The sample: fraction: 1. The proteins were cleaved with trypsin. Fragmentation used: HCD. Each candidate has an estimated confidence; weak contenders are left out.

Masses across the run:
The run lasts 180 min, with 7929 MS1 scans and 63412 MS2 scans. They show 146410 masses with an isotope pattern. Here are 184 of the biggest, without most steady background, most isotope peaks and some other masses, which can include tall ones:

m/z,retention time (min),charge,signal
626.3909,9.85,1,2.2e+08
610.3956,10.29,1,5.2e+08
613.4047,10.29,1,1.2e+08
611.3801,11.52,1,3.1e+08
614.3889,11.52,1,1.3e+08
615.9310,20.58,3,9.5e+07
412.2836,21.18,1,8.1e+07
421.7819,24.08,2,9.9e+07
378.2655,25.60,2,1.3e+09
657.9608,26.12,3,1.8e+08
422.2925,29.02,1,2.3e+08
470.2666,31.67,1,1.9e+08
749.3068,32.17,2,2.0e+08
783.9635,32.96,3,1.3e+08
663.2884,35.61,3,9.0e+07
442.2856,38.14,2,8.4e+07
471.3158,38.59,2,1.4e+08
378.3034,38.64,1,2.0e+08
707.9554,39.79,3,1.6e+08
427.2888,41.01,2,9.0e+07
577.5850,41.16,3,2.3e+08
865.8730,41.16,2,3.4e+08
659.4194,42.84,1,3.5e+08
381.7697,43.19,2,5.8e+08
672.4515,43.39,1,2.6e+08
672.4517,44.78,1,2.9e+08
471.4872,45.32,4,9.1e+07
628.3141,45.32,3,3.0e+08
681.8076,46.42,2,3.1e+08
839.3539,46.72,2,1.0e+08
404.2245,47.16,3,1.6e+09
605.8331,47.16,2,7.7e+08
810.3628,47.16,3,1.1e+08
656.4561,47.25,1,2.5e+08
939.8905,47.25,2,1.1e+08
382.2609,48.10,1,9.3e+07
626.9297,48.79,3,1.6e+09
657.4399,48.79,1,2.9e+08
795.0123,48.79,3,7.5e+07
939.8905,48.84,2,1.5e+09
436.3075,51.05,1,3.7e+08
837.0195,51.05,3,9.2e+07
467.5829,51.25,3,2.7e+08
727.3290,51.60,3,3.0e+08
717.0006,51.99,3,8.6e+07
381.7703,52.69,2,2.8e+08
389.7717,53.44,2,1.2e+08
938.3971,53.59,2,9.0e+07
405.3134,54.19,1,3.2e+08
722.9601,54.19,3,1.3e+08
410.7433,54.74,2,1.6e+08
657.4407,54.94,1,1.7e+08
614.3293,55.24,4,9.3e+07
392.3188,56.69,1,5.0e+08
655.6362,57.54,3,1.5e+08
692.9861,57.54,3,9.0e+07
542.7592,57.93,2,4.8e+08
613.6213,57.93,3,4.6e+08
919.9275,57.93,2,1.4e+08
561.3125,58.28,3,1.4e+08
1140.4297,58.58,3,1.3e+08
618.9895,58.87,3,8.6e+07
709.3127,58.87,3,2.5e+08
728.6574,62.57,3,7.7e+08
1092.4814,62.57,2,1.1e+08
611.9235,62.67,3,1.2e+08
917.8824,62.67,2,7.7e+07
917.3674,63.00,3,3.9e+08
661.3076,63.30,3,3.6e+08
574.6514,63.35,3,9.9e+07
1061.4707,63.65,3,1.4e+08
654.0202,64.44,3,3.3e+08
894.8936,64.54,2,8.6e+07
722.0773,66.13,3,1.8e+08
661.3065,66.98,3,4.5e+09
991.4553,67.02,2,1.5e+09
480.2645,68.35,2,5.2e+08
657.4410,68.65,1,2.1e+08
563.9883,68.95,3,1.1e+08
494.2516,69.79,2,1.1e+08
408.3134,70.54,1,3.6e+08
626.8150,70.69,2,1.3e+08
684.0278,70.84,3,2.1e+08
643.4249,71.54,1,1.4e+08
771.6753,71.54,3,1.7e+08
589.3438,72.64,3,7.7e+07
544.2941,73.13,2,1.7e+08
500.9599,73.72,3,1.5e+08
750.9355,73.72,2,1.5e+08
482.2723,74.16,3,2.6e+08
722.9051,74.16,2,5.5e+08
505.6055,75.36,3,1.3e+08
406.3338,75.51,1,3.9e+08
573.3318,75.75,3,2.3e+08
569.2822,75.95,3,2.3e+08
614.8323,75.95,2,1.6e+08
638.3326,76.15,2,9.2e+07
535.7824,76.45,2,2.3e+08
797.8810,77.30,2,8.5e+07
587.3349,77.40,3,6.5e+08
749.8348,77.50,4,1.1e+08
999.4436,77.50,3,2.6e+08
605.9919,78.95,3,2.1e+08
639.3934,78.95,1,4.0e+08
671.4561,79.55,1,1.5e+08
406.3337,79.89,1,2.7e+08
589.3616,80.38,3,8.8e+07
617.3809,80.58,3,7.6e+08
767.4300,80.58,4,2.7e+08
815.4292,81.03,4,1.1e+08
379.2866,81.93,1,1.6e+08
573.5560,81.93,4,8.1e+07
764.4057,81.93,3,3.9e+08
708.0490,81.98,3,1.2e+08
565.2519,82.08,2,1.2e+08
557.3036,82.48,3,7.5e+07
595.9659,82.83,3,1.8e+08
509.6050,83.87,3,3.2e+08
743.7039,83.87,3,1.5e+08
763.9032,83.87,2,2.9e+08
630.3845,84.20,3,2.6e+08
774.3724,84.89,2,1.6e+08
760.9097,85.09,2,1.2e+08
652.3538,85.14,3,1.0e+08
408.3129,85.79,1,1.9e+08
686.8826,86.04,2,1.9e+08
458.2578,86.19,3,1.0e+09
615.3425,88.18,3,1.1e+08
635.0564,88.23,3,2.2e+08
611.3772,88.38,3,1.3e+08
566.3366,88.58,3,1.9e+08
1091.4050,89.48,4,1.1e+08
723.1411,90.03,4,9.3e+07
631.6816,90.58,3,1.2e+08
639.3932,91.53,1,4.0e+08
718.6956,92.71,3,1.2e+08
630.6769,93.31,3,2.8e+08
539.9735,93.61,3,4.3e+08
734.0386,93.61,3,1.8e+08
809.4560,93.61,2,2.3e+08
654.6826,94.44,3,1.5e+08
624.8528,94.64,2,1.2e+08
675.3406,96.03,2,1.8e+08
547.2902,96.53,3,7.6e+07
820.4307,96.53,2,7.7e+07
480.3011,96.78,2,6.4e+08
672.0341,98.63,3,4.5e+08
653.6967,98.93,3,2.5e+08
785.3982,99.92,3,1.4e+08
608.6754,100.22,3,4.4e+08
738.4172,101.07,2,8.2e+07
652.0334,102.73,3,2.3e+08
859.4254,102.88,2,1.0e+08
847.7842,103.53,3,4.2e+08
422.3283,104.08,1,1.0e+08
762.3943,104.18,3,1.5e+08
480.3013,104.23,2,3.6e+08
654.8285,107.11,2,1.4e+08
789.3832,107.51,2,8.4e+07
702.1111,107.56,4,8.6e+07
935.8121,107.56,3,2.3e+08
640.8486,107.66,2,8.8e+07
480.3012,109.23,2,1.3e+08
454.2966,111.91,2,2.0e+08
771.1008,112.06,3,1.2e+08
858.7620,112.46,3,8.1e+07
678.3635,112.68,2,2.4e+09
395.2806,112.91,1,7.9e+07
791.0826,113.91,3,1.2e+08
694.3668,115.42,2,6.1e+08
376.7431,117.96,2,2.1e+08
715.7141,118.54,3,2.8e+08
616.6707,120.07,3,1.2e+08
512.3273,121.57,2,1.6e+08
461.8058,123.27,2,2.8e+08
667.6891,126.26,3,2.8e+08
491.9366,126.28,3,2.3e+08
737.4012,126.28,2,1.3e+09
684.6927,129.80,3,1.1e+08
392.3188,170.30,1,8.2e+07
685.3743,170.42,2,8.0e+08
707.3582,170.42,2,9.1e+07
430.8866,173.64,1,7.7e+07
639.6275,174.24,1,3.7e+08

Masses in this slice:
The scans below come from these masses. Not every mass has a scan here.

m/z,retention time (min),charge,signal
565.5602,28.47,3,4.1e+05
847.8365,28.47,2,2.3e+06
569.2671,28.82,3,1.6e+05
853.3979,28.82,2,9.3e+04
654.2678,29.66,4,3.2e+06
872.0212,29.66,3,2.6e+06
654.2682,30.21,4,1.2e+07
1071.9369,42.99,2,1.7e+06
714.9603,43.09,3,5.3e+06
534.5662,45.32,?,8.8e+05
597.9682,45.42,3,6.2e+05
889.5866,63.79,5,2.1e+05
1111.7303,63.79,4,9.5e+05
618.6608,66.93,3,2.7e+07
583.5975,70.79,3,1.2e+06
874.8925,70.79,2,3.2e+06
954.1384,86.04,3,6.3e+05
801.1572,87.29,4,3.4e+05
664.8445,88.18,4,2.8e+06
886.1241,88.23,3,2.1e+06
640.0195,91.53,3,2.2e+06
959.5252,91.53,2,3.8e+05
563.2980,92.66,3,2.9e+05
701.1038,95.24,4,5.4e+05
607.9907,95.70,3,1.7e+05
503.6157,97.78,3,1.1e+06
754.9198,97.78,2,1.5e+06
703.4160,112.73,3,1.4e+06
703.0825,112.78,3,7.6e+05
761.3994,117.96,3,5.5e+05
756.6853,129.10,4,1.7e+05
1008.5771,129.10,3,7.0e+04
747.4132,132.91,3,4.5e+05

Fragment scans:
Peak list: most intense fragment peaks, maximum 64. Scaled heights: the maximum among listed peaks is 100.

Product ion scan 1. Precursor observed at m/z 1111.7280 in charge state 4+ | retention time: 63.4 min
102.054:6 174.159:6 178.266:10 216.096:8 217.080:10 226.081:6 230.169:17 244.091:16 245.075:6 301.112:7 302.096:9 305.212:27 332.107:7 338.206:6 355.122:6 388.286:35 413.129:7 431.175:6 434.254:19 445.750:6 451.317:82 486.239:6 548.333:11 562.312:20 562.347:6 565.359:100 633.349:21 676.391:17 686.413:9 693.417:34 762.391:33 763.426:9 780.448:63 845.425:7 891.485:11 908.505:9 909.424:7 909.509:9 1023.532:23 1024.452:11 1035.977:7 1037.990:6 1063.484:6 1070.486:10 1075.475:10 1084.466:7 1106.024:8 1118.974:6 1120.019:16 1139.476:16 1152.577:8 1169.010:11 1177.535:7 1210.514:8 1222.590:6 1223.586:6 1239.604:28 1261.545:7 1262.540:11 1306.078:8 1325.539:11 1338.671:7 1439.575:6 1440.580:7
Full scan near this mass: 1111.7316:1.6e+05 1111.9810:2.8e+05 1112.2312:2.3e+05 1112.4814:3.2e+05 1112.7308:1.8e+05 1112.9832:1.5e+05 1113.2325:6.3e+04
Peptide: [TMTpro]-EQAEM[Oxidation]DDADNS[Phospho]EK[TMTpro]S[Phospho]VNEENGEVSEDQSQNK[TMTpro], probability 0.95
Marked peaks: Imm-E = 102.05, int(QS) = 216.10, int(SE) = 217.08, int(NE-H2O) = 226.08, int(NE) = 244.09, int(ED) = 245.08, int(ADN) = 301.11, int(DDA) = 302.10, whole tag = 305.21, int(SED) = 332.11, int(VSED) = 431.18, b1 = 434.25, y5-H2O 2+ = 445.75, y1 = 451.32, y2-NH3 = 548.33, b2 = 562.31, int(EK[TMTpro]) = 562.35, y2 = 565.36, b3 = 633.35, y3-NH3 = 676.39, y3 = 693.42, b4 = 762.39, y4-NH3 = 763.43, y4 = 780.45, b5-CH4SO = 845.43, y5-NH3 = 891.49, y5 = 908.51, b5 = 909.42, y5 13C = 909.51, y6 = 1023.53, b6 = 1024.45, b7-CH4SO = 1075.48, b13 2+ = 1084.47, b14-H3PO4 2+ = 1118.97, b7 = 1139.48, y7 = 1152.58, b8 = 1210.51, y8-NH3 = 1222.59, y8-NH3 13C = 1223.59, y8 = 1239.60, b9-CH4SO = 1261.55, b9 = 1325.54, y9 = 1338.67, b10 = 1439.58, b10 13C = 1440.58

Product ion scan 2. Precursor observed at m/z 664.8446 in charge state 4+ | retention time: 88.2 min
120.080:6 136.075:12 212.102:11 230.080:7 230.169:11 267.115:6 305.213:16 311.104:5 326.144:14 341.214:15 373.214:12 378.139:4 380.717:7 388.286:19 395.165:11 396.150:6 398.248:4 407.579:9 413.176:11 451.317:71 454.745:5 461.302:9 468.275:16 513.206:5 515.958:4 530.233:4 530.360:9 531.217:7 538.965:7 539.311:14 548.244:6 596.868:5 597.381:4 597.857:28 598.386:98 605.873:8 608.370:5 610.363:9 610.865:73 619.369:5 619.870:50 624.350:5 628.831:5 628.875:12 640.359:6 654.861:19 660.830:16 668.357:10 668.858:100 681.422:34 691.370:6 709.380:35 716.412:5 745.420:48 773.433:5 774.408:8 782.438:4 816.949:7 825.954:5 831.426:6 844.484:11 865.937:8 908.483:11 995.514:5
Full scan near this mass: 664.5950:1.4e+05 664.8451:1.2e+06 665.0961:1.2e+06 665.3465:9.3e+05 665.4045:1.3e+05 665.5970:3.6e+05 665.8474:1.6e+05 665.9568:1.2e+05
Peptide: [TMTpro]-YATS[Phospho]PK[TMTpro]PNNSYM[Oxidation]FK[TMTpro], probability 0.98
Marked peaks: Imm-F = 120.08, Imm-Y = 136.08, int(PN) = 212.10, whole tag = 305.21, int(YM[Oxidation]) = 311.10, int(PNN) = 326.14, y3-CH4SO 2+ = 341.21, y3 2+ = 373.21, int(PNNS) = 413.18, y1 = 451.32, y4 2+ = 454.75, b1 = 468.28, int(PK[TMTpro]) = 530.36, b2 = 539.31, y2 = 598.39, b6-H3PO4 2+ = 619.87, y8-CH4SO 2+ = 628.83, b3 = 640.36, y8 2+ = 660.83, b6 2+ = 668.86, y3-CH4SO = 681.42, b4-H3PO4 = 709.38, y3 = 745.42, b8 2+ = 774.41, b9-H3PO4 2+ = 782.44, b10-H3PO4 2+ = 825.95, b9 2+ = 831.43, y4-CH4SO = 844.48, b10-H2O 2+ = 865.94, y4 = 908.48, y5 = 995.51

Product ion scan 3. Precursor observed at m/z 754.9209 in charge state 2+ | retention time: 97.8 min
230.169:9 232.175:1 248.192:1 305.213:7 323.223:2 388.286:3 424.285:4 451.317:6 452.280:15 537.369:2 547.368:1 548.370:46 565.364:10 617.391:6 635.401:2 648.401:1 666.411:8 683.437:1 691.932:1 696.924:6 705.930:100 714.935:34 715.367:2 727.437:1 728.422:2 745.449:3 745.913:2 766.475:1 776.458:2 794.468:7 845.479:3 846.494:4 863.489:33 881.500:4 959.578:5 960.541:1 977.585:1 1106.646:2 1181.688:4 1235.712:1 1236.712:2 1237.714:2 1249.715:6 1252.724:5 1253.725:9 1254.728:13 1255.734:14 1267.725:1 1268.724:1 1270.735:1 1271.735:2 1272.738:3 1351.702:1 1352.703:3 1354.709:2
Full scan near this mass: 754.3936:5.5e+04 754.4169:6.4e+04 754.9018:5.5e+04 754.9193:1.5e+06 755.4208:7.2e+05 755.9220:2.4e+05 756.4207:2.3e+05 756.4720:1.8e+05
Peptide: [TMTpro]-FLTQS[Phospho]PK[TMTpro], probability 0.99
Marked peaks: whole tag = 305.21, a1 = 424.29, y1 = 451.32, b1 = 452.28, a2 = 537.37, y2 = 548.37, b2 = 565.36, y3-H3PO4 = 617.39, b3-H2O = 648.40, b3 = 666.41, precursor-H3PO4 2+ = 705.93, y3 = 715.37, y4-H3PO4 = 745.45, precursor-H2O 2+ = 745.91, a4 = 766.48, b4-H2O = 776.46, b4 = 794.47, y5-H3PO4 = 846.49, b5-H3PO4 = 863.49, y6-H3PO4 = 959.58, b6-H3PO4 = 960.54

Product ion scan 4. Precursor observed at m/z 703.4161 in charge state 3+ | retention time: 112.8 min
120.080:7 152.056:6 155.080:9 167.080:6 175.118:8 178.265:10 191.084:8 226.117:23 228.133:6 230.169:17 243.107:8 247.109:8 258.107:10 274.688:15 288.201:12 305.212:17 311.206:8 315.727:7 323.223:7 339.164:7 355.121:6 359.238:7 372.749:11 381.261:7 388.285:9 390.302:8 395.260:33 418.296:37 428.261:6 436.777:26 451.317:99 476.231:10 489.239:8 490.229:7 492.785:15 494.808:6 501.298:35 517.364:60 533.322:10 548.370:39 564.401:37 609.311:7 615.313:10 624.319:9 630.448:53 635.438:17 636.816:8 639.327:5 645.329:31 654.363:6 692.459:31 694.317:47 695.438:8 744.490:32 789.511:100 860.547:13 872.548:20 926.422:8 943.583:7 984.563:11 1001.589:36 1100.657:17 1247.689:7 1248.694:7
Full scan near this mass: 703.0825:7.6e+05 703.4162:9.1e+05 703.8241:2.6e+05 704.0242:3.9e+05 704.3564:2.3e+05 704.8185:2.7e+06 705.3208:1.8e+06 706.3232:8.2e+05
Peptide: [TMTpro]-IVLNQEVM[Oxidation]APGAIK[TMTpro] at M+1, probability 0.99
Marked peaks: int(PG) = 155.08, int(APG) = 226.12, int(LN) = 228.13, int(NQ) = 243.11, int(VM[Oxidation]) = 247.11, int(QE) = 258.11, whole tag = 305.21, a1 = 390.30, y5 2+ = 395.26, b1 = 418.30, y1 = 451.32, b2 = 517.36, y2 = 564.40, b3 = 630.45, y3 = 635.44, y4 = 692.46, b4 = 744.49, y5 = 789.51, y6 = 860.55, b5 = 872.55, y7-CH4SO = 943.58, b6-NH3 = 984.56, b6 = 1001.59, b7 = 1100.66, b8 = 1247.69, b8 13C = 1248.69

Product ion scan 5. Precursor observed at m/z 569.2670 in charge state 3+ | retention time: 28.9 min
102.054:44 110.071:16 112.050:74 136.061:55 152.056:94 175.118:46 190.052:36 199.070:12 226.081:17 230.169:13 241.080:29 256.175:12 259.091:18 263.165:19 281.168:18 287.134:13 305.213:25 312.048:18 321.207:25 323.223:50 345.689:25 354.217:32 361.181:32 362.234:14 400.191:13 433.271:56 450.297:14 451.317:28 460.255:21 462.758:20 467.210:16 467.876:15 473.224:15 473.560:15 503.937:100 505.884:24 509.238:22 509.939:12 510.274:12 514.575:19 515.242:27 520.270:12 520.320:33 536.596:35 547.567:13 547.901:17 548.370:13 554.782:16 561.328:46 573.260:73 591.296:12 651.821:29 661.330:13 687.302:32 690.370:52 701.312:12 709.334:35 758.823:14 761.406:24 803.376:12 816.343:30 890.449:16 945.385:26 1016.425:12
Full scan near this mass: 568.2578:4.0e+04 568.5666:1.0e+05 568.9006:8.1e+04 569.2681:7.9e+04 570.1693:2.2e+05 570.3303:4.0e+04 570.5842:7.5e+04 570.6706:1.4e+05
Peptide: [TMTpro]-GAQEAEENPDADR, probability 0.99
Marked peaks: Imm-E = 102.05, y1 = 175.12, y5 2+ = 287.13, whole tag = 305.21, y3 = 361.18, b1 = 362.23, b2 = 433.27, b3 = 561.33, y5 = 573.26, y6 = 687.30, b4 = 690.37, b5 = 761.41, y7 = 816.34, b6 = 890.45, y8 = 945.39, y9 = 1016.43

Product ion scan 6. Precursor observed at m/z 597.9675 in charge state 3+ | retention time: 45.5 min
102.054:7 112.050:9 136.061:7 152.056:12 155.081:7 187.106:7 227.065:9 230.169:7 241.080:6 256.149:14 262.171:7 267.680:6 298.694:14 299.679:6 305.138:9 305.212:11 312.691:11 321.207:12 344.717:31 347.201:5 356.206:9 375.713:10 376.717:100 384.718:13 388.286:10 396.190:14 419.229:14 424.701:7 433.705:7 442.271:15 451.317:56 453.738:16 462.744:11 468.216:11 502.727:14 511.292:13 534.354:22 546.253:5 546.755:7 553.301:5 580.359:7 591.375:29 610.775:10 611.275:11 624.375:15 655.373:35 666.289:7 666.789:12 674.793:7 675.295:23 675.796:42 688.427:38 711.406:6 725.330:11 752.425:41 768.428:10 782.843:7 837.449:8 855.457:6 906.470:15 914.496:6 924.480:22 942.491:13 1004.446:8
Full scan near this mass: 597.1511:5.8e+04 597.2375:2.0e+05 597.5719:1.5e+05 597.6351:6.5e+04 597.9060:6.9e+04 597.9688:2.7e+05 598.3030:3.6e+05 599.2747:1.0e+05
Peptide: [TMTpro]-HS[Phospho]LSGSSPGM[Oxidation]K[TMTpro], probability 0.99
Marked peaks: int(PG) = 155.08, b2-H3PO4 2+ = 256.15, y2-CH4SO 2+ = 267.68, y2 2+ = 299.68, b2 2+ = 305.14, whole tag = 305.21, b3-H3PO4 2+ = 312.69, y4-CH4SO 2+ = 344.72, b4-H3PO4 2+ = 356.21, y4 2+ = 376.72, b5-H3PO4 2+ = 384.72, b4-H2O 2+ = 396.19, b5-H2O 2+ = 424.70, b5 2+ = 433.71, b1 = 442.27, y1 = 451.32, b6-H2O 2+ = 468.22, b2-H3PO4 = 511.29, y2-CH4SO = 534.35, y3-CH4SO = 591.38, b3-H3PO4 = 624.38, y3 = 655.37, y4-CH4SO = 688.43, b4-H3PO4 = 711.41, y4 = 752.43, b5-H3PO4 = 768.43, b6-H3PO4 = 855.46, b7-H3PO4 = 942.49

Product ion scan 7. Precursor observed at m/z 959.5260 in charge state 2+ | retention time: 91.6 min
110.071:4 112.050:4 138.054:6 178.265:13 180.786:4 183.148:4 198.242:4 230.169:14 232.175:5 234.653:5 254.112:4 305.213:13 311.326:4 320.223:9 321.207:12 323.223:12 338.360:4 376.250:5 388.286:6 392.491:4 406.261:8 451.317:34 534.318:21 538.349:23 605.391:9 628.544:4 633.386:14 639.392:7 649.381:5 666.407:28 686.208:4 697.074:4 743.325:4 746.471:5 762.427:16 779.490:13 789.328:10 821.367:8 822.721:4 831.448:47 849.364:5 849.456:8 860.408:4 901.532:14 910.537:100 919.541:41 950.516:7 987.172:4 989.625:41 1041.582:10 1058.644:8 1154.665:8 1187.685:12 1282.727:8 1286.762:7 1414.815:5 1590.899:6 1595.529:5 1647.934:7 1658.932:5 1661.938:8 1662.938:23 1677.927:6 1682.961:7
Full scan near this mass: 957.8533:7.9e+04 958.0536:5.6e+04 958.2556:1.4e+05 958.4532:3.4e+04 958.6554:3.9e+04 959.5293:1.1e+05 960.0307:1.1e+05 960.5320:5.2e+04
Peptide: [TMTpro]-TQVES[Phospho]PLLQSK[TMTpro], probability 0.99
Marked peaks: whole tag = 305.21, b1 = 406.26, y1 = 451.32, b2 = 534.32, y2 = 538.35, a3 = 605.39, b3 = 633.39, y3-NH3 = 649.38, y3 = 666.41, b4 = 762.43, y4 = 779.49, b5-H3PO4 = 831.45, precursor-H3PO4 2+ = 910.54, precursor-H2O 2+ = 950.52, y6 = 989.63, b7-H3PO4 = 1041.58, y7-H3PO4 = 1058.64, b8-H3PO4 = 1154.67, y8-H3PO4 = 1187.69, b9-H3PO4 = 1282.73, y9-H3PO4 = 1286.76, y10-H3PO4 = 1414.82

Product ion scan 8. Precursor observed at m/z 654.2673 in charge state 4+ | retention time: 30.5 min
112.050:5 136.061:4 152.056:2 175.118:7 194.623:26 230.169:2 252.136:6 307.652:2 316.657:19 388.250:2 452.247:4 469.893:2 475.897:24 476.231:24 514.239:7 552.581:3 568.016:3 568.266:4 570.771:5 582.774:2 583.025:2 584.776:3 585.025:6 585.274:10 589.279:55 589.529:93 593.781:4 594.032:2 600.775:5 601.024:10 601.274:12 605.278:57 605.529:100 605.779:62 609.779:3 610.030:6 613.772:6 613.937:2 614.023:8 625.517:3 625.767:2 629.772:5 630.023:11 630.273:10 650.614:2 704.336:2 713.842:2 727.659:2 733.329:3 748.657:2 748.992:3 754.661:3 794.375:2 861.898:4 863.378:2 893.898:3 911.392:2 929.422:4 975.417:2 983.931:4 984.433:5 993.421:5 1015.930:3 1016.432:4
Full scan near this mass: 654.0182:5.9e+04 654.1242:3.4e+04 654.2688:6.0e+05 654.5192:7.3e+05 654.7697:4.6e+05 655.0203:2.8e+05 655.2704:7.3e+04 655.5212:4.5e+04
Peptide: [TMTpro]-M[Oxidation]QNS[Phospho]DDERPQVS[Phospho]DEDGRR, probability 0.80
Marked peaks: y1 = 175.12, y3 2+ = 194.62, y4 2+ = 252.14, y5-H2O 2+ = 307.65, y5 2+ = 316.66, b1 = 452.25, y10-H3PO4 2+ = 570.77, precursor-H3PO4 4+ = 629.77, precursor-H3PO4 4+ 13C = 630.02, precursor-H3PO4 4+ 13C2 = 630.27, b6-H3PO4 = 993.42

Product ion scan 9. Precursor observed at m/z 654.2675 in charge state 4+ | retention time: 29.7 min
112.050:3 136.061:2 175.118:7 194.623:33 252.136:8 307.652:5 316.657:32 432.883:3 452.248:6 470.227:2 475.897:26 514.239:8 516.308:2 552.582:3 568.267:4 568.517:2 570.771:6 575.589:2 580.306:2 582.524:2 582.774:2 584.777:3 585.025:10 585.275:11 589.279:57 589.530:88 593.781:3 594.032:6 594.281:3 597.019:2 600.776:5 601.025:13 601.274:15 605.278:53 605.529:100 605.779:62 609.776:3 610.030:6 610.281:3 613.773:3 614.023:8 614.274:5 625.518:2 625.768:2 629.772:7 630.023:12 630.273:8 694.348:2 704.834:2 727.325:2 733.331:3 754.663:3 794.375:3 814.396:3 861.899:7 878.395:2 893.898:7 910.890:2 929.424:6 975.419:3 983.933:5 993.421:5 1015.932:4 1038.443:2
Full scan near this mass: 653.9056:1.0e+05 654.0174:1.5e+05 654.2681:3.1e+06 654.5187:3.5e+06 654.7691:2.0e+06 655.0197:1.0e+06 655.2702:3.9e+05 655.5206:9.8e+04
Peptide: [TMTpro]-M[Oxidation]QNS[Phospho]DDERPQVS[Phospho]DEDGRR, probability 0.95
Marked peaks: y1 = 175.12, y3 2+ = 194.62, y4 2+ = 252.14, y5-H2O 2+ = 307.65, y5 2+ = 316.66, b1 = 452.25, b2-CH4SO = 516.31, y10-H3PO4 2+ = 570.77, b2 = 580.31, precursor-H3PO4 4+ = 629.77, precursor-H3PO4 4+ 13C = 630.02, precursor-H3PO4 4+ 13C2 = 630.27, b3 = 694.35, b5-H3PO4 = 878.40, b6-H3PO4 = 993.42

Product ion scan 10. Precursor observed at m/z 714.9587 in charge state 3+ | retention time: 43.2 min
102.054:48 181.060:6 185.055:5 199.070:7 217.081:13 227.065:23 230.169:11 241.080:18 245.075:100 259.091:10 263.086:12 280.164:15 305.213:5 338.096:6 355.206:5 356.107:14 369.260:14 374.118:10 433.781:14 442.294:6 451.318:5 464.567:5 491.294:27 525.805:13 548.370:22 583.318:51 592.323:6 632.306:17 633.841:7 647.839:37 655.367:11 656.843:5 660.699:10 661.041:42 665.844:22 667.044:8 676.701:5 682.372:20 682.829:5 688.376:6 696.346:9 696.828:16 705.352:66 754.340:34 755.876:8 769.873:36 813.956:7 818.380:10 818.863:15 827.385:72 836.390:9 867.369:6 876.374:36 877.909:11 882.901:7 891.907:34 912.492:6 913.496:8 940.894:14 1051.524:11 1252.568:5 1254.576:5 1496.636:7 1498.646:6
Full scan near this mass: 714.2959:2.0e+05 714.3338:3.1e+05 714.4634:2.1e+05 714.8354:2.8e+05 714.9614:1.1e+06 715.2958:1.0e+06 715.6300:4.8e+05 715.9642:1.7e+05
Peptide: [TMTpro]-K[TMTpro]EDS[Phospho]DEDEDEED, probability 0.99
Marked peaks: Imm-E = 102.05, int(EE-H2O) = 241.08, y2-H2O = 245.08, int(EE) = 259.09, y2 = 263.09, whole tag = 305.21, b1 2+ = 369.26, y3-H2O = 374.12, b2 2+ = 433.78, b3 2+ = 491.29, b4-H3PO4 2+ = 525.81, b5-H3PO4 2+ = 583.32, b5 2+ = 632.31, b6-H3PO4 2+ = 647.84, b6 2+ = 696.83, b7-H3PO4 2+ = 705.35, b7 2+ = 754.34, b8-H3PO4 2+ = 769.87, b8 2+ = 818.86, b9-H3PO4 2+ = 827.39, b9-H2O 2+ = 867.37, b9 2+ = 876.37, b10-H3PO4 2+ = 891.91, b10 2+ = 940.89

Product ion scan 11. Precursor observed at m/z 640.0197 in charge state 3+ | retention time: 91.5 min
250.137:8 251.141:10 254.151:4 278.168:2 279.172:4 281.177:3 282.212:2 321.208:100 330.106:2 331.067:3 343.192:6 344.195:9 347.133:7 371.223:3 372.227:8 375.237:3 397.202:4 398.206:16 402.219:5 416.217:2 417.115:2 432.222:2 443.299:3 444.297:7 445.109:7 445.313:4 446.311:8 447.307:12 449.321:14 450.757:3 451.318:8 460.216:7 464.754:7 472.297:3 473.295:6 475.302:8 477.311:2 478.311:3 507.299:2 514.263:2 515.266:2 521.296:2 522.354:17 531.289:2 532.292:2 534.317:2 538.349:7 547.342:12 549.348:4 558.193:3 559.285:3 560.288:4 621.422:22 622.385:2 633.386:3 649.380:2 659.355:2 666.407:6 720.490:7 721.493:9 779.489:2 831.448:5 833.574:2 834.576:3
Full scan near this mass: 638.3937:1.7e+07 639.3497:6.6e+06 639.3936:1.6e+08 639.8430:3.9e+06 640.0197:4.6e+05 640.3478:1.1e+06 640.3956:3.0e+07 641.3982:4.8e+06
Same neutral mass as scan 7, at another charge and at about the same time. Shared peaks include scan 7's b2, b3, y1, y2, y3 and y4.
Peptide: [TMTpro]-TQVES[Phospho]PLLQSK[TMTpro], probability 0.90
Marked peaks: y1 = 451.32, b2 = 534.32, y2 = 538.35, b3 = 633.39, y3-NH3 = 649.38, y3 = 666.41, y4 = 779.49, b5-H3PO4 = 831.45

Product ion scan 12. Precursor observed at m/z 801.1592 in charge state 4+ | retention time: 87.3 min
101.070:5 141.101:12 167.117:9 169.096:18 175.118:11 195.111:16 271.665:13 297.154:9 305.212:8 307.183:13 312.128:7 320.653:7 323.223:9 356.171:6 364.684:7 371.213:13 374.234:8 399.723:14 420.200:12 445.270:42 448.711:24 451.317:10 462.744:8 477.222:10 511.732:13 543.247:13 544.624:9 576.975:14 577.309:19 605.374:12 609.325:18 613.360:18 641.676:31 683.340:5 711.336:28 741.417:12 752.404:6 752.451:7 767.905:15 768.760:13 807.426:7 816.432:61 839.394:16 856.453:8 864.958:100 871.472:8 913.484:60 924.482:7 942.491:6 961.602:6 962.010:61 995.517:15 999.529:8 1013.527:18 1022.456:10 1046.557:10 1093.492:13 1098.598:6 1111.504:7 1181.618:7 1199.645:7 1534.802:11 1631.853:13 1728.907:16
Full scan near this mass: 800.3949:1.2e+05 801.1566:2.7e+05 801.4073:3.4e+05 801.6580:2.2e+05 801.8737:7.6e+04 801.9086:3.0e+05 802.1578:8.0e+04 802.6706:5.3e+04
Peptide: [TMTpro]-S[Phospho]APAQGGSAPAPPPPPTHTVQHEGFLLR, probability 0.99
Marked peaks: Imm-Q = 101.07, int(AP-CO) = 141.10, int(PP-CO) = 167.12, int(AP) = 169.10, y1 = 175.12, int(PP) = 195.11, int(PAQ) = 297.15, whole tag = 305.21, b2-H3PO4 = 445.27, b2 = 543.25, y14 3+ = 544.62, y15 3+ = 576.98, y15 3+ 13C = 577.31, y5 = 605.37, y16 3+ = 609.33, b4-H3PO4 = 613.36, y17 3+ = 641.68, a4 = 683.34, b4 = 711.34, b5-H3PO4 = 741.42, y13 2+ = 767.91, y14-H2O 2+ = 807.43, y14 2+ = 816.43, b5 = 839.39, y15 2+ = 864.96, y7 = 871.47, y16 2+ = 913.48, b8-H3PO4 = 942.49, y17 2+ = 962.01, y8 = 999.53, b9-H3PO4 = 1013.53, b8-H2O = 1022.46, b9-H2O = 1093.49, y9 = 1098.60, b9 = 1111.50, b11-H3PO4 = 1181.62, y10 = 1199.65, y13 = 1534.80, y14 = 1631.85, y15 = 1728.91

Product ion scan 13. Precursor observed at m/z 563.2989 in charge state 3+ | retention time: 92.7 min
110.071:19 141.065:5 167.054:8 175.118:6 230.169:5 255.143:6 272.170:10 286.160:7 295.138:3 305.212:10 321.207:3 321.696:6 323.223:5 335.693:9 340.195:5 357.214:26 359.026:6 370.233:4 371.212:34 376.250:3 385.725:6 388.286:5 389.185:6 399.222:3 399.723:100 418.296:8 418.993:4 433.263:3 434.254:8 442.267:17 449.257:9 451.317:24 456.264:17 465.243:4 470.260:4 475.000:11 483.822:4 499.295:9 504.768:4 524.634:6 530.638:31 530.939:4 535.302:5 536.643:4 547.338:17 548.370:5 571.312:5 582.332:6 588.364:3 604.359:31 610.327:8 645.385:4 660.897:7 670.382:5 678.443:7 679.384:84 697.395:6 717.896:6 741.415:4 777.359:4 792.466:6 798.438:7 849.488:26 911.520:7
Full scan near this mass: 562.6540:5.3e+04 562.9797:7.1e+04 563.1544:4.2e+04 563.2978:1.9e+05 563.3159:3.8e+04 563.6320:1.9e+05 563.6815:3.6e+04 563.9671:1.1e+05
Peptide: [TMTpro]-LEGHGLPT[Phospho]NLPR, probability 0.99
Marked peaks: Imm-H = 110.07, y1 = 175.12, y2-NH3 = 255.14, y2 = 272.17, whole tag = 305.21, y6-H3PO4 2+ = 340.20, b4 2+ = 371.21, y6 2+ = 389.19, b5 2+ = 399.72, b1 = 418.30, b6 2+ = 456.26, y4 = 499.30, precursor-H3PO4 3+ = 530.64, b2 = 547.34, y5-H3PO4 = 582.33, b3 = 604.36, y6-H3PO4 = 679.38, b4 = 741.42, y6 = 777.36, y7-H3PO4 = 792.47, b5 = 798.44, y8-H3PO4 = 849.49, b6 = 911.52

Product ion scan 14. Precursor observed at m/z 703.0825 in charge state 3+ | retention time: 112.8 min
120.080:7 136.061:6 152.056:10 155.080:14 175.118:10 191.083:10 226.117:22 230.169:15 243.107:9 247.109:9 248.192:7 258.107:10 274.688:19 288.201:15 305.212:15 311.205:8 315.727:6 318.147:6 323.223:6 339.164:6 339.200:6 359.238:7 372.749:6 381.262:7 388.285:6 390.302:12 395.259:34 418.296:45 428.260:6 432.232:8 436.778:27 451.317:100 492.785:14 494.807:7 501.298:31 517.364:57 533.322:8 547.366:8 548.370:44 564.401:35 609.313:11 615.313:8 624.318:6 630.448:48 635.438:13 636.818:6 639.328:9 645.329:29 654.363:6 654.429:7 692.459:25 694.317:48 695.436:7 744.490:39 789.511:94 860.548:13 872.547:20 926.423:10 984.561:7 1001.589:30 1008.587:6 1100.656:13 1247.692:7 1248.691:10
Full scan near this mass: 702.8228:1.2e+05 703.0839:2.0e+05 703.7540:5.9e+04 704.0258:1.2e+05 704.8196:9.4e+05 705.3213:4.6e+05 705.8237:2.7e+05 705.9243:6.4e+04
Peptide: [TMTpro]-IVLNQEVM[Oxidation]APGAIK[TMTpro], probability 0.99
Marked peaks: int(PG) = 155.08, int(APG) = 226.12, int(NQ) = 243.11, int(VM[Oxidation]) = 247.11, int(QE) = 258.11, whole tag = 305.21, int(VM[Oxidation]A) = 318.15, int(PGAI) = 339.20, a1 = 390.30, y5 2+ = 395.26, b1 = 418.30, y1 = 451.32, b2 = 517.36, y2 = 564.40, b3 = 630.45, y3 = 635.44, y4 = 692.46, b4 = 744.49, y5 = 789.51, y6 = 860.55, b5 = 872.55, b6-NH3 = 984.56, b6 = 1001.59, b7 = 1100.66, b8 = 1247.69, b8 13C = 1248.69

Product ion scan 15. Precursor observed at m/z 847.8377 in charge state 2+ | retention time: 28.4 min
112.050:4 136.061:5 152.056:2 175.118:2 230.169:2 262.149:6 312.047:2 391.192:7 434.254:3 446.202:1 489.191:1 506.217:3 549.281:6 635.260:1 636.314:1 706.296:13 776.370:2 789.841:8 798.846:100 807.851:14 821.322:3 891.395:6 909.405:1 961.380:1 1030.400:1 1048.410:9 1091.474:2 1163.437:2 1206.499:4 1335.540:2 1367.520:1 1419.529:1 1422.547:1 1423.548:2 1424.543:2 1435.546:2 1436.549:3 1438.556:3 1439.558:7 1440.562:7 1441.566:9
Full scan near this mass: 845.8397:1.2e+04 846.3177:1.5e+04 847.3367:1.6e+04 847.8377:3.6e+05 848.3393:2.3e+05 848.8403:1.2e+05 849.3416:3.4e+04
Peptide: [TMTpro]-EDSAS[Phospho]DAEDESR, probability 0.95
Marked peaks: y1 = 175.12, y2 = 262.15, y3 = 391.19, b1 = 434.25, y4-NH3 = 489.19, y4 = 506.22, b2 = 549.28, y5 = 635.26, b3 = 636.31, y6 = 706.30, b5-H3PO4 = 776.37, precursor-H3PO4 2+ = 798.85, y7 = 821.32, b6-H3PO4 = 891.40, y9-H3PO4 = 961.38, y10-H3PO4 = 1048.41, b8-H3PO4 = 1091.47, y11-H3PO4 = 1163.44, b9-H3PO4 = 1206.50, b10-H3PO4 = 1335.54

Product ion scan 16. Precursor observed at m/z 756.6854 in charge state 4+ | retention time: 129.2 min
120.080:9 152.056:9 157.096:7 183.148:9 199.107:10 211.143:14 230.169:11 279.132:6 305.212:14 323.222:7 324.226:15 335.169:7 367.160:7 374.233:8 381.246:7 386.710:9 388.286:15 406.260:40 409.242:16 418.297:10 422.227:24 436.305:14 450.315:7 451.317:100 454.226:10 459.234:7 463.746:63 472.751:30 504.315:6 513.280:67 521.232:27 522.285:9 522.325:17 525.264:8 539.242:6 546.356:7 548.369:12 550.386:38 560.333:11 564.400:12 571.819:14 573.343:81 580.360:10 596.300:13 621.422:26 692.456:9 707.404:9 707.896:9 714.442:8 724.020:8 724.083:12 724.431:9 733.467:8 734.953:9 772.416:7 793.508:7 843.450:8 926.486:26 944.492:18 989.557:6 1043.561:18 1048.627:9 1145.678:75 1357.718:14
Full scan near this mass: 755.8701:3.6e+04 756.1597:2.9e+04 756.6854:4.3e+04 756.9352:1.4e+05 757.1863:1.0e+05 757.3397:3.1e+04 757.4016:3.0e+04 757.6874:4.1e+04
Peptide: [TMTpro]-TPGPDATVVGSAPTPLLPPSATAAVK[TMTpro], probability 0.99
Marked peaks: int(VG) = 157.10, int(PL-CO) = 183.15, int(PT) = 199.11, int(PL) = 211.14, whole tag = 305.21, int(PLL) = 324.23, int(PGPD) = 367.16, b1 = 406.26, int(PTPL) = 409.24, y1 = 451.32, int(PPSAT) = 454.23, int(PTPLL) = 522.33, int(PPSATA) = 525.26, int(PGPDAT) = 539.24, y2 = 550.39, b3 = 560.33, y9 2+ = 573.34, y3 = 621.42, y4 = 692.46, y12 2+ = 734.95, b5 = 772.42, y5 = 793.51, b6 = 843.45, b7-H2O = 926.49, b7 = 944.49, b8 = 1043.56, y8 = 1048.63, y9 = 1145.68, b12 = 1357.72

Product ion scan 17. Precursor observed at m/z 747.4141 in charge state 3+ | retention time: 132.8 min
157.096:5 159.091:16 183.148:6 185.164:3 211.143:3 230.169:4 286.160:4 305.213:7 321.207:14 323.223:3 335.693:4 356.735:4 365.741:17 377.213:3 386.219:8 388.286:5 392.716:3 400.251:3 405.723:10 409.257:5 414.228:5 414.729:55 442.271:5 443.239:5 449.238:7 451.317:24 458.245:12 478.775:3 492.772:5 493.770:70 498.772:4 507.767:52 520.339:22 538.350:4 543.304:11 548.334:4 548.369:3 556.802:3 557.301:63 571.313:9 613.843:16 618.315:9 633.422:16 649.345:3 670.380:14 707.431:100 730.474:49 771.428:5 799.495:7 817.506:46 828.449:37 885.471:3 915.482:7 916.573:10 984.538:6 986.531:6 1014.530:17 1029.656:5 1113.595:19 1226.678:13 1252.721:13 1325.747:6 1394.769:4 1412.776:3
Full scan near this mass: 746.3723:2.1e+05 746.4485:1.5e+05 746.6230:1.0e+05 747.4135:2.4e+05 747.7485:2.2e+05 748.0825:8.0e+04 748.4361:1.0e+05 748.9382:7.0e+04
Peptide: [TMTpro]-HEVTGWVLVSPLS[Phospho]K[TMTpro], probability 0.98
Marked peaks: Imm-W = 159.09, int(PL-CO) = 183.15, int(PL) = 211.14, b2 2+ = 286.16, whole tag = 305.21, b3 2+ = 335.69, y4-H3PO4 2+ = 365.74, b4-H2O 2+ = 377.21, b4 2+ = 386.22, b5-H2O 2+ = 405.72, y5-H3PO4 2+ = 409.26, b5 2+ = 414.73, b1 = 442.27, y5-H2O 2+ = 449.24, y1 = 451.32, y5 2+ = 458.25, b6 2+ = 507.77, y2-H3PO4 = 520.34, b7 2+ = 557.30, b2 = 571.31, b8 2+ = 613.84, y2 = 618.32, y3-H3PO4 = 633.42, b3 = 670.38, y4-H3PO4 = 730.47, b4 = 771.43, y5-H3PO4 = 817.51, b5 = 828.45, y5 = 915.48, y6-H3PO4 = 916.57, a6 = 986.53, b6 = 1014.53, y7-H3PO4 = 1029.66, b7 = 1113.60, b8 = 1226.68, b9 = 1325.75, b10-H2O = 1394.77, b10 = 1412.78

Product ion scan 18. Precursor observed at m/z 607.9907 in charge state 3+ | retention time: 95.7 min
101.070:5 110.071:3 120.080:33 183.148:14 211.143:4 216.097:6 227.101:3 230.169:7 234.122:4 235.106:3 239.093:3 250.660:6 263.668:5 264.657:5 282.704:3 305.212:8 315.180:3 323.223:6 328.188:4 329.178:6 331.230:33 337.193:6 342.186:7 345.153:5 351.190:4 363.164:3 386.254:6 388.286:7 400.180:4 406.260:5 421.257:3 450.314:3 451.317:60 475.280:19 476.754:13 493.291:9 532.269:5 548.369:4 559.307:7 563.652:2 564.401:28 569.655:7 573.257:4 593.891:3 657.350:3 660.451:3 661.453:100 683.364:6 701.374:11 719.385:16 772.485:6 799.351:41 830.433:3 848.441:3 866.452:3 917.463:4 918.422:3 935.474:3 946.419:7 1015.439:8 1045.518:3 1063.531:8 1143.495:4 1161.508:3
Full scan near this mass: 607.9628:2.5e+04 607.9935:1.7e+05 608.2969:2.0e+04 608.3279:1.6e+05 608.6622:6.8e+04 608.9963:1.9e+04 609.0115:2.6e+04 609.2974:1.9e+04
Peptide: [TMTpro]-TS[Phospho]PEFSQPLK[TMTpro], probability 0.98
Marked peaks: Imm-Q = 101.07, Imm-F = 120.08, int(PL-CO) = 183.15, int(PL) = 211.14, int(SQ) = 216.10, int(PE) = 227.10, int(FS) = 235.11, y2 2+ = 282.70, whole tag = 305.21, y3 2+ = 331.23, int(FSQ-H2O) = 345.15, int(FSQ) = 363.16, b1 = 406.26, y1 = 451.32, b2-H3PO4 = 475.28, y2 = 564.40, b2 = 573.26, y3 = 661.45, b4-H3PO4 = 701.37, y4-NH3 = 772.49, b4 = 799.35, b5-H3PO4 = 848.44, a5 = 918.42, b6-H3PO4 = 935.47, b5 = 946.42, b6-H2O = 1015.44, b7-H3PO4 = 1063.53, b7-H2O = 1143.50, b7 = 1161.51

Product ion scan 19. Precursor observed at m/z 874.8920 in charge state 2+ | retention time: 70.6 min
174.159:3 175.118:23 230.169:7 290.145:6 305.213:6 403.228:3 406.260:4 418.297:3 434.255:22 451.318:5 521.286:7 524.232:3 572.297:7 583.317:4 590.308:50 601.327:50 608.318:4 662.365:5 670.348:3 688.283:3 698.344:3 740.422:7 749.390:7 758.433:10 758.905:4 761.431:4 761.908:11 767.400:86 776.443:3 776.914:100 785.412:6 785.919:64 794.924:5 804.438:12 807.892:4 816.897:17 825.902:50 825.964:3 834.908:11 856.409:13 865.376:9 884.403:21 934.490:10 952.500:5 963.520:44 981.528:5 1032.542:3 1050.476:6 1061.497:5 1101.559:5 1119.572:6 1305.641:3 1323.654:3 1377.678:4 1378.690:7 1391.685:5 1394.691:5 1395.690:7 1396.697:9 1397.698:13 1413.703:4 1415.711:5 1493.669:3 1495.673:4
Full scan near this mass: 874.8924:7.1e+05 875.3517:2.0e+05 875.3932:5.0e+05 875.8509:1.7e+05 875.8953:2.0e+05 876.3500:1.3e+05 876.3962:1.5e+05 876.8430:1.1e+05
Peptide: [TMTpro]-ESS[Phospho]PVPS[Phospho]PTLDR, probability 0.98
Marked peaks: y1 = 175.12, y2 = 290.15, whole tag = 305.21, y3 = 403.23, a1 = 406.26, b1 = 434.26, b2 = 521.29, y5-H2O = 583.32, b3-H3PO4 = 590.31, y5 = 601.33, y6-H3PO4 = 670.35, b3 = 688.28, y7-H3PO4 = 767.40, precursor-H3PO4 2+ = 825.90, a5 = 856.41, y7 = 865.38, b5 = 884.40, y9-H3PO4 = 963.52, b7-H3PO4 = 1050.48, y9 = 1061.50

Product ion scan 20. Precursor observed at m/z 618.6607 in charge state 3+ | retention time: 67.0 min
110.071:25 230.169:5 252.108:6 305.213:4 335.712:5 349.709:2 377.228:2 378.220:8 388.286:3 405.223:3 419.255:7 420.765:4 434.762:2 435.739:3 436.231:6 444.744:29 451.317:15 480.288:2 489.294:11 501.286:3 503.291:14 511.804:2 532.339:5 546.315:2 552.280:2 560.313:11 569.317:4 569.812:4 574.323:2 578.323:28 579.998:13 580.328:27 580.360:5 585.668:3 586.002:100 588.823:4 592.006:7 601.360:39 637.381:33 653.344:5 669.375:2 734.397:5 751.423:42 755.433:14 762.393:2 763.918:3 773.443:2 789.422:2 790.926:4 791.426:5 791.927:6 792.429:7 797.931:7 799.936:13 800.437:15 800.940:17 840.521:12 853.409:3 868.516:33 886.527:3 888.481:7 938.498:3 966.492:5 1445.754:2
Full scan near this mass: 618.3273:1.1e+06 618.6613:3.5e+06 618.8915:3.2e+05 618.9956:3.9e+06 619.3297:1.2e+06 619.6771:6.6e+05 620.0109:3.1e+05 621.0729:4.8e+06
Peptide: [TMTpro]-NIS[Phospho]PGLHNGEK[TMTpro], probability 0.99
Marked peaks: Imm-H = 110.07, int(HN) = 252.11, whole tag = 305.21, int(PGLH) = 405.22, b1 = 419.26, y5-H2O 2+ = 435.74, y5-NH3 2+ = 436.23, y5 2+ = 444.74, y1 = 451.32, y6 2+ = 501.29, b7-H3PO4 2+ = 503.29, b2 = 532.34, b7 2+ = 552.28, b8-H3PO4 2+ = 560.31, y8-H2O 2+ = 569.32, y8-NH3 2+ = 569.81, y8 2+ = 578.32, y2 = 580.36, precursor-H3PO4 3+ = 586.00, b9-H3PO4 2+ = 588.82, b3-H3PO4 = 601.36, y3 = 637.38, b10-H3PO4 2+ = 653.34, y10-H3PO4 2+ = 669.38, y4-NH3 = 734.40, y4 = 751.42, b5-H3PO4 = 755.43, b5 = 853.41, b6-H3PO4 = 868.52, y5 = 888.48, a6 = 938.50, b6 = 966.49

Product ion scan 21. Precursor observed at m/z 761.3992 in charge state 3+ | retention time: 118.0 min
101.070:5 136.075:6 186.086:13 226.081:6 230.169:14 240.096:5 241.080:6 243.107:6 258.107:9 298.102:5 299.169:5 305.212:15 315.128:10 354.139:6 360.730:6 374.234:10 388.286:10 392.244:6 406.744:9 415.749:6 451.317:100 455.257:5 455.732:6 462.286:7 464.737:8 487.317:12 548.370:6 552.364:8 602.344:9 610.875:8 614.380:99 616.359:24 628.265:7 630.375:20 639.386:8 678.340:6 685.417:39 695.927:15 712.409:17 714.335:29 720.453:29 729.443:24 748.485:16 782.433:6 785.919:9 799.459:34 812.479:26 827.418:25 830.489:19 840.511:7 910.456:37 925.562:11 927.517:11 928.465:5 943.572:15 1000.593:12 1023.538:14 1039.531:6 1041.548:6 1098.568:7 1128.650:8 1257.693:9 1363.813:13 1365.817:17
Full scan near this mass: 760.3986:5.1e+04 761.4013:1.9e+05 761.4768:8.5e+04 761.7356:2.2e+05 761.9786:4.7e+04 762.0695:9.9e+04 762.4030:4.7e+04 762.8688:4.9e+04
Peptide: [TMTpro]-S[Phospho]LELTLGQEQNAYK[TMTpro], probability 0.85
Marked peaks: Imm-Q = 101.07, Imm-Y = 136.08, int(GQ) = 186.09, int(QE-H2O) = 240.10, int(QN) = 243.11, int(QE) = 258.11, int(LGQ) = 299.17, whole tag = 305.21, int(GQE) = 315.13, y1 = 451.32, b2-H3PO4 = 487.32, y2 = 614.38, b3-H3PO4 = 616.36, y3 = 685.42, b3 = 714.34, b4-H3PO4 = 729.44, y4-NH3 = 782.43, y4 = 799.46, b4 = 827.42, b5-H3PO4 = 830.49, b5-H2O = 910.46, y5 = 927.52, b5 = 928.47, b6-H3PO4 = 943.57, b7-H3PO4 = 1000.59, b6-H2O = 1023.54, y6-NH3 = 1039.53, b6 = 1041.55, b7 = 1098.57, b8-H3PO4 = 1128.65, b9-H3PO4 = 1257.69

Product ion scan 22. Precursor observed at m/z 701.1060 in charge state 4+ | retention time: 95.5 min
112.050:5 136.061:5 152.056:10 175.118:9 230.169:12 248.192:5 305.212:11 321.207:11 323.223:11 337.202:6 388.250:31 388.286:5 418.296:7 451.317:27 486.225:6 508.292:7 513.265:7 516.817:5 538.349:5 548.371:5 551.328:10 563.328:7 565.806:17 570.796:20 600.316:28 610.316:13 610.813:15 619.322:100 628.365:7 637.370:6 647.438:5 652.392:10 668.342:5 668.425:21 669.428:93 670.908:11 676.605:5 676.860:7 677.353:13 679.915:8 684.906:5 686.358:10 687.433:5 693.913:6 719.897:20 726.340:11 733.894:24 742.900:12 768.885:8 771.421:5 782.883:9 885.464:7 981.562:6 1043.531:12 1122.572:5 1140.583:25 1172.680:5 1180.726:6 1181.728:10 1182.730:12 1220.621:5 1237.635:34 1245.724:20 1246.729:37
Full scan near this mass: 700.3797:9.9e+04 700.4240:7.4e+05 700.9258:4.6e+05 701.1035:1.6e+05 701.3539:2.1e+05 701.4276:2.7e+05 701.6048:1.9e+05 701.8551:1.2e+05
Peptide: [TMTpro]-T[Phospho]PK[TMTpro]DS[Phospho]PGIPPSANAHQLFR, probability 0.99
Marked peaks: y1 = 175.12, whole tag = 305.21, b1 = 486.23, b3 2+ = 508.29, y9-H2O 2+ = 513.27, b4-H3PO4 2+ = 516.82, y4 = 563.33, b4 2+ = 565.81, y10 2+ = 570.80, b5-H3PO4 2+ = 600.32, y11-H2O 2+ = 610.32, y11-NH3 2+ = 610.81, y11 2+ = 619.32, precursor-H3PO4 4+ = 676.61, precursor-H3PO4 4+ 13C = 676.86, b7-H3PO4 2+ = 677.35, b7 2+ = 726.34, b8-H3PO4 2+ = 733.89, y6 = 771.42, b8 2+ = 782.88, y7 = 885.46, y9 = 1043.53, y10-H2O = 1122.57, y10 = 1140.58, y11-NH3 = 1220.62, y11 = 1237.64

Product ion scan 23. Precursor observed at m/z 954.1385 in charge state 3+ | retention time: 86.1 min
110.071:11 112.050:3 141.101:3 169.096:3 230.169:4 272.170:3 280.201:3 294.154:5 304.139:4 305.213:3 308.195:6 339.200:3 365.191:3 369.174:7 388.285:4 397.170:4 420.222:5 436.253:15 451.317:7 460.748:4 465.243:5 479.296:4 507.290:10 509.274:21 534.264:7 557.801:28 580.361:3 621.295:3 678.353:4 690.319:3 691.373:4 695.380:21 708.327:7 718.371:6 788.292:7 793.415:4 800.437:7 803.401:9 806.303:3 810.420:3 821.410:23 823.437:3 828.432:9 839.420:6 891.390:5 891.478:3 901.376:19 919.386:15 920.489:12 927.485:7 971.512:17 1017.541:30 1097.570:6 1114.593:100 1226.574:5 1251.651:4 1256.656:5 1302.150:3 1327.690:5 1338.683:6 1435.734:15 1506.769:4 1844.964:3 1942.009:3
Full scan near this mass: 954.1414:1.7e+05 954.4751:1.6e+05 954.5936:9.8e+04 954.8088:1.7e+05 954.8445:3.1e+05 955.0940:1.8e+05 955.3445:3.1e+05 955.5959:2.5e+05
Peptide: [TMTpro]-C[Carbamidomethyl]S[Phospho]SSLPPIQAPSHPPPQPPTQPR, probability 0.90 / [TMTpro]-C[Carbamidomethyl]SS[Phospho]SLPPIQAPSHPPPQPPTQPR, probability 0.10
Marked peaks (best match): Imm-H = 110.07, int(AP-CO) = 141.10, int(AP) = 169.10, y2 = 272.17, whole tag = 305.21, int(LPP) = 308.20, int(PIQ) = 339.20, int(PPPQ) = 420.22, int(PPIQ) = 436.25, y8 2+ = 460.75, b1 = 465.24, int(PPIQA) = 507.29, y9 2+ = 509.27, b2-H3PO4 = 534.26, y10 2+ = 557.80, b3-H3PO4 = 621.30, y6-NH3 = 678.35, y6 = 695.38, b4-H3PO4 = 708.33, y13 2+ = 718.37, b4-H2O = 788.29, b4 = 806.30, b5-H3PO4 = 821.41, y7 = 823.44, a5 = 891.39, b5-H2O = 901.38, b5 = 919.39, y8 = 920.49, y18 2+ = 971.51, y9 = 1017.54, y10-NH3 = 1097.57, y10 = 1114.59, b8 = 1226.57, y11 = 1251.65, b9-H3PO4 = 1256.66, b10-H3PO4 = 1327.69, y12 = 1338.68, y13 = 1435.73, y14 = 1506.77, y17 = 1844.96, y18 = 1942.01

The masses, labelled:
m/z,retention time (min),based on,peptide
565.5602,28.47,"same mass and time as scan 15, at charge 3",[TMTpro]-EDSAS[Phospho]DAEDESR
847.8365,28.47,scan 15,[TMTpro]-EDSAS[Phospho]DAEDESR
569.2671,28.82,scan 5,[TMTpro]-GAQEAEENPDADR
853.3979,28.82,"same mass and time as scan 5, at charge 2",[TMTpro]-GAQEAEENPDADR
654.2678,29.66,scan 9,[TMTpro]-M[Oxidation]QNS[Phospho]DDERPQVS[Phospho]DEDGRR
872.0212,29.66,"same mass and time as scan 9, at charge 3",[TMTpro]-M[Oxidation]QNS[Phospho]DDERPQVS[Phospho]DEDGRR
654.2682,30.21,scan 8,[TMTpro]-M[Oxidation]QNS[Phospho]DDERPQVS[Phospho]DEDGRR (uncertain)
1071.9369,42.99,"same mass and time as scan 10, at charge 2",[TMTpro]-K[TMTpro]EDS[Phospho]DEDEDEED
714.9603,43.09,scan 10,[TMTpro]-K[TMTpro]EDS[Phospho]DEDEDEED
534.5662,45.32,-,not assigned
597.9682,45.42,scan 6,[TMTpro]-HS[Phospho]LSGSSPGM[Oxidation]K[TMTpro]
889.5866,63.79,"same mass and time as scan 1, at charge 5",[TMTpro]-EQAEM[Oxidation]DDADNS[Phospho]EK[TMTpro]S[Phospho]VNEENGEVSEDQSQNK[TMTpro]
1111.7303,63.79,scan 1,[TMTpro]-EQAEM[Oxidation]DDADNS[Phospho]EK[TMTpro]S[Phospho]VNEENGEVSEDQSQNK[TMTpro]
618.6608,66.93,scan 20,[TMTpro]-NIS[Phospho]PGLHNGEK[TMTpro]
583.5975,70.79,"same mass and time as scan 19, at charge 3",[TMTpro]-ESS[Phospho]PVPS[Phospho]PTLDR
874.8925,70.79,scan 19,[TMTpro]-ESS[Phospho]PVPS[Phospho]PTLDR
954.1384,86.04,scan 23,[TMTpro]-C[Carbamidomethyl]S[Phospho]SSLPPIQAPSHPPPQPPTQPR (site uncertain)
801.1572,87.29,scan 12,[TMTpro]-S[Phospho]APAQGGSAPAPPPPPTHTVQHEGFLLR
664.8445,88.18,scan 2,[TMTpro]-YATS[Phospho]PK[TMTpro]PNNSYM[Oxidation]FK[TMTpro]
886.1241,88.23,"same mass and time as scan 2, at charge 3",[TMTpro]-YATS[Phospho]PK[TMTpro]PNNSYM[Oxidation]FK[TMTpro]
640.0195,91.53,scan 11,[TMTpro]-TQVES[Phospho]PLLQSK[TMTpro]
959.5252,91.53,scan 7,[TMTpro]-TQVES[Phospho]PLLQSK[TMTpro]
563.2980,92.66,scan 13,[TMTpro]-LEGHGLPT[Phospho]NLPR
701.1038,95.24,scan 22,[TMTpro]-T[Phospho]PK[TMTpro]DS[Phospho]PGIPPSANAHQLFR
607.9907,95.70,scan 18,[TMTpro]-TS[Phospho]PEFSQPLK[TMTpro]
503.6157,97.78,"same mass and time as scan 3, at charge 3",[TMTpro]-FLTQS[Phospho]PK[TMTpro]
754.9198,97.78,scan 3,[TMTpro]-FLTQS[Phospho]PK[TMTpro]
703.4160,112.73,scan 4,[TMTpro]-IVLNQEVM[Oxidation]APGAIK[TMTpro] at M+1
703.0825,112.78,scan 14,[TMTpro]-IVLNQEVM[Oxidation]APGAIK[TMTpro]
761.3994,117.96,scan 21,[TMTpro]-S[Phospho]LELTLGQEQNAYK[TMTpro]
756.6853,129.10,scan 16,[TMTpro]-TPGPDATVVGSAPTPLLPPSATAAVK[TMTpro]
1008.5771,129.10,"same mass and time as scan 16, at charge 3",[TMTpro]-TPGPDATVVGSAPTPLLPPSATAAVK[TMTpro]
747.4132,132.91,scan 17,[TMTpro]-HEVTGWVLVSPLS[Phospho]K[TMTpro]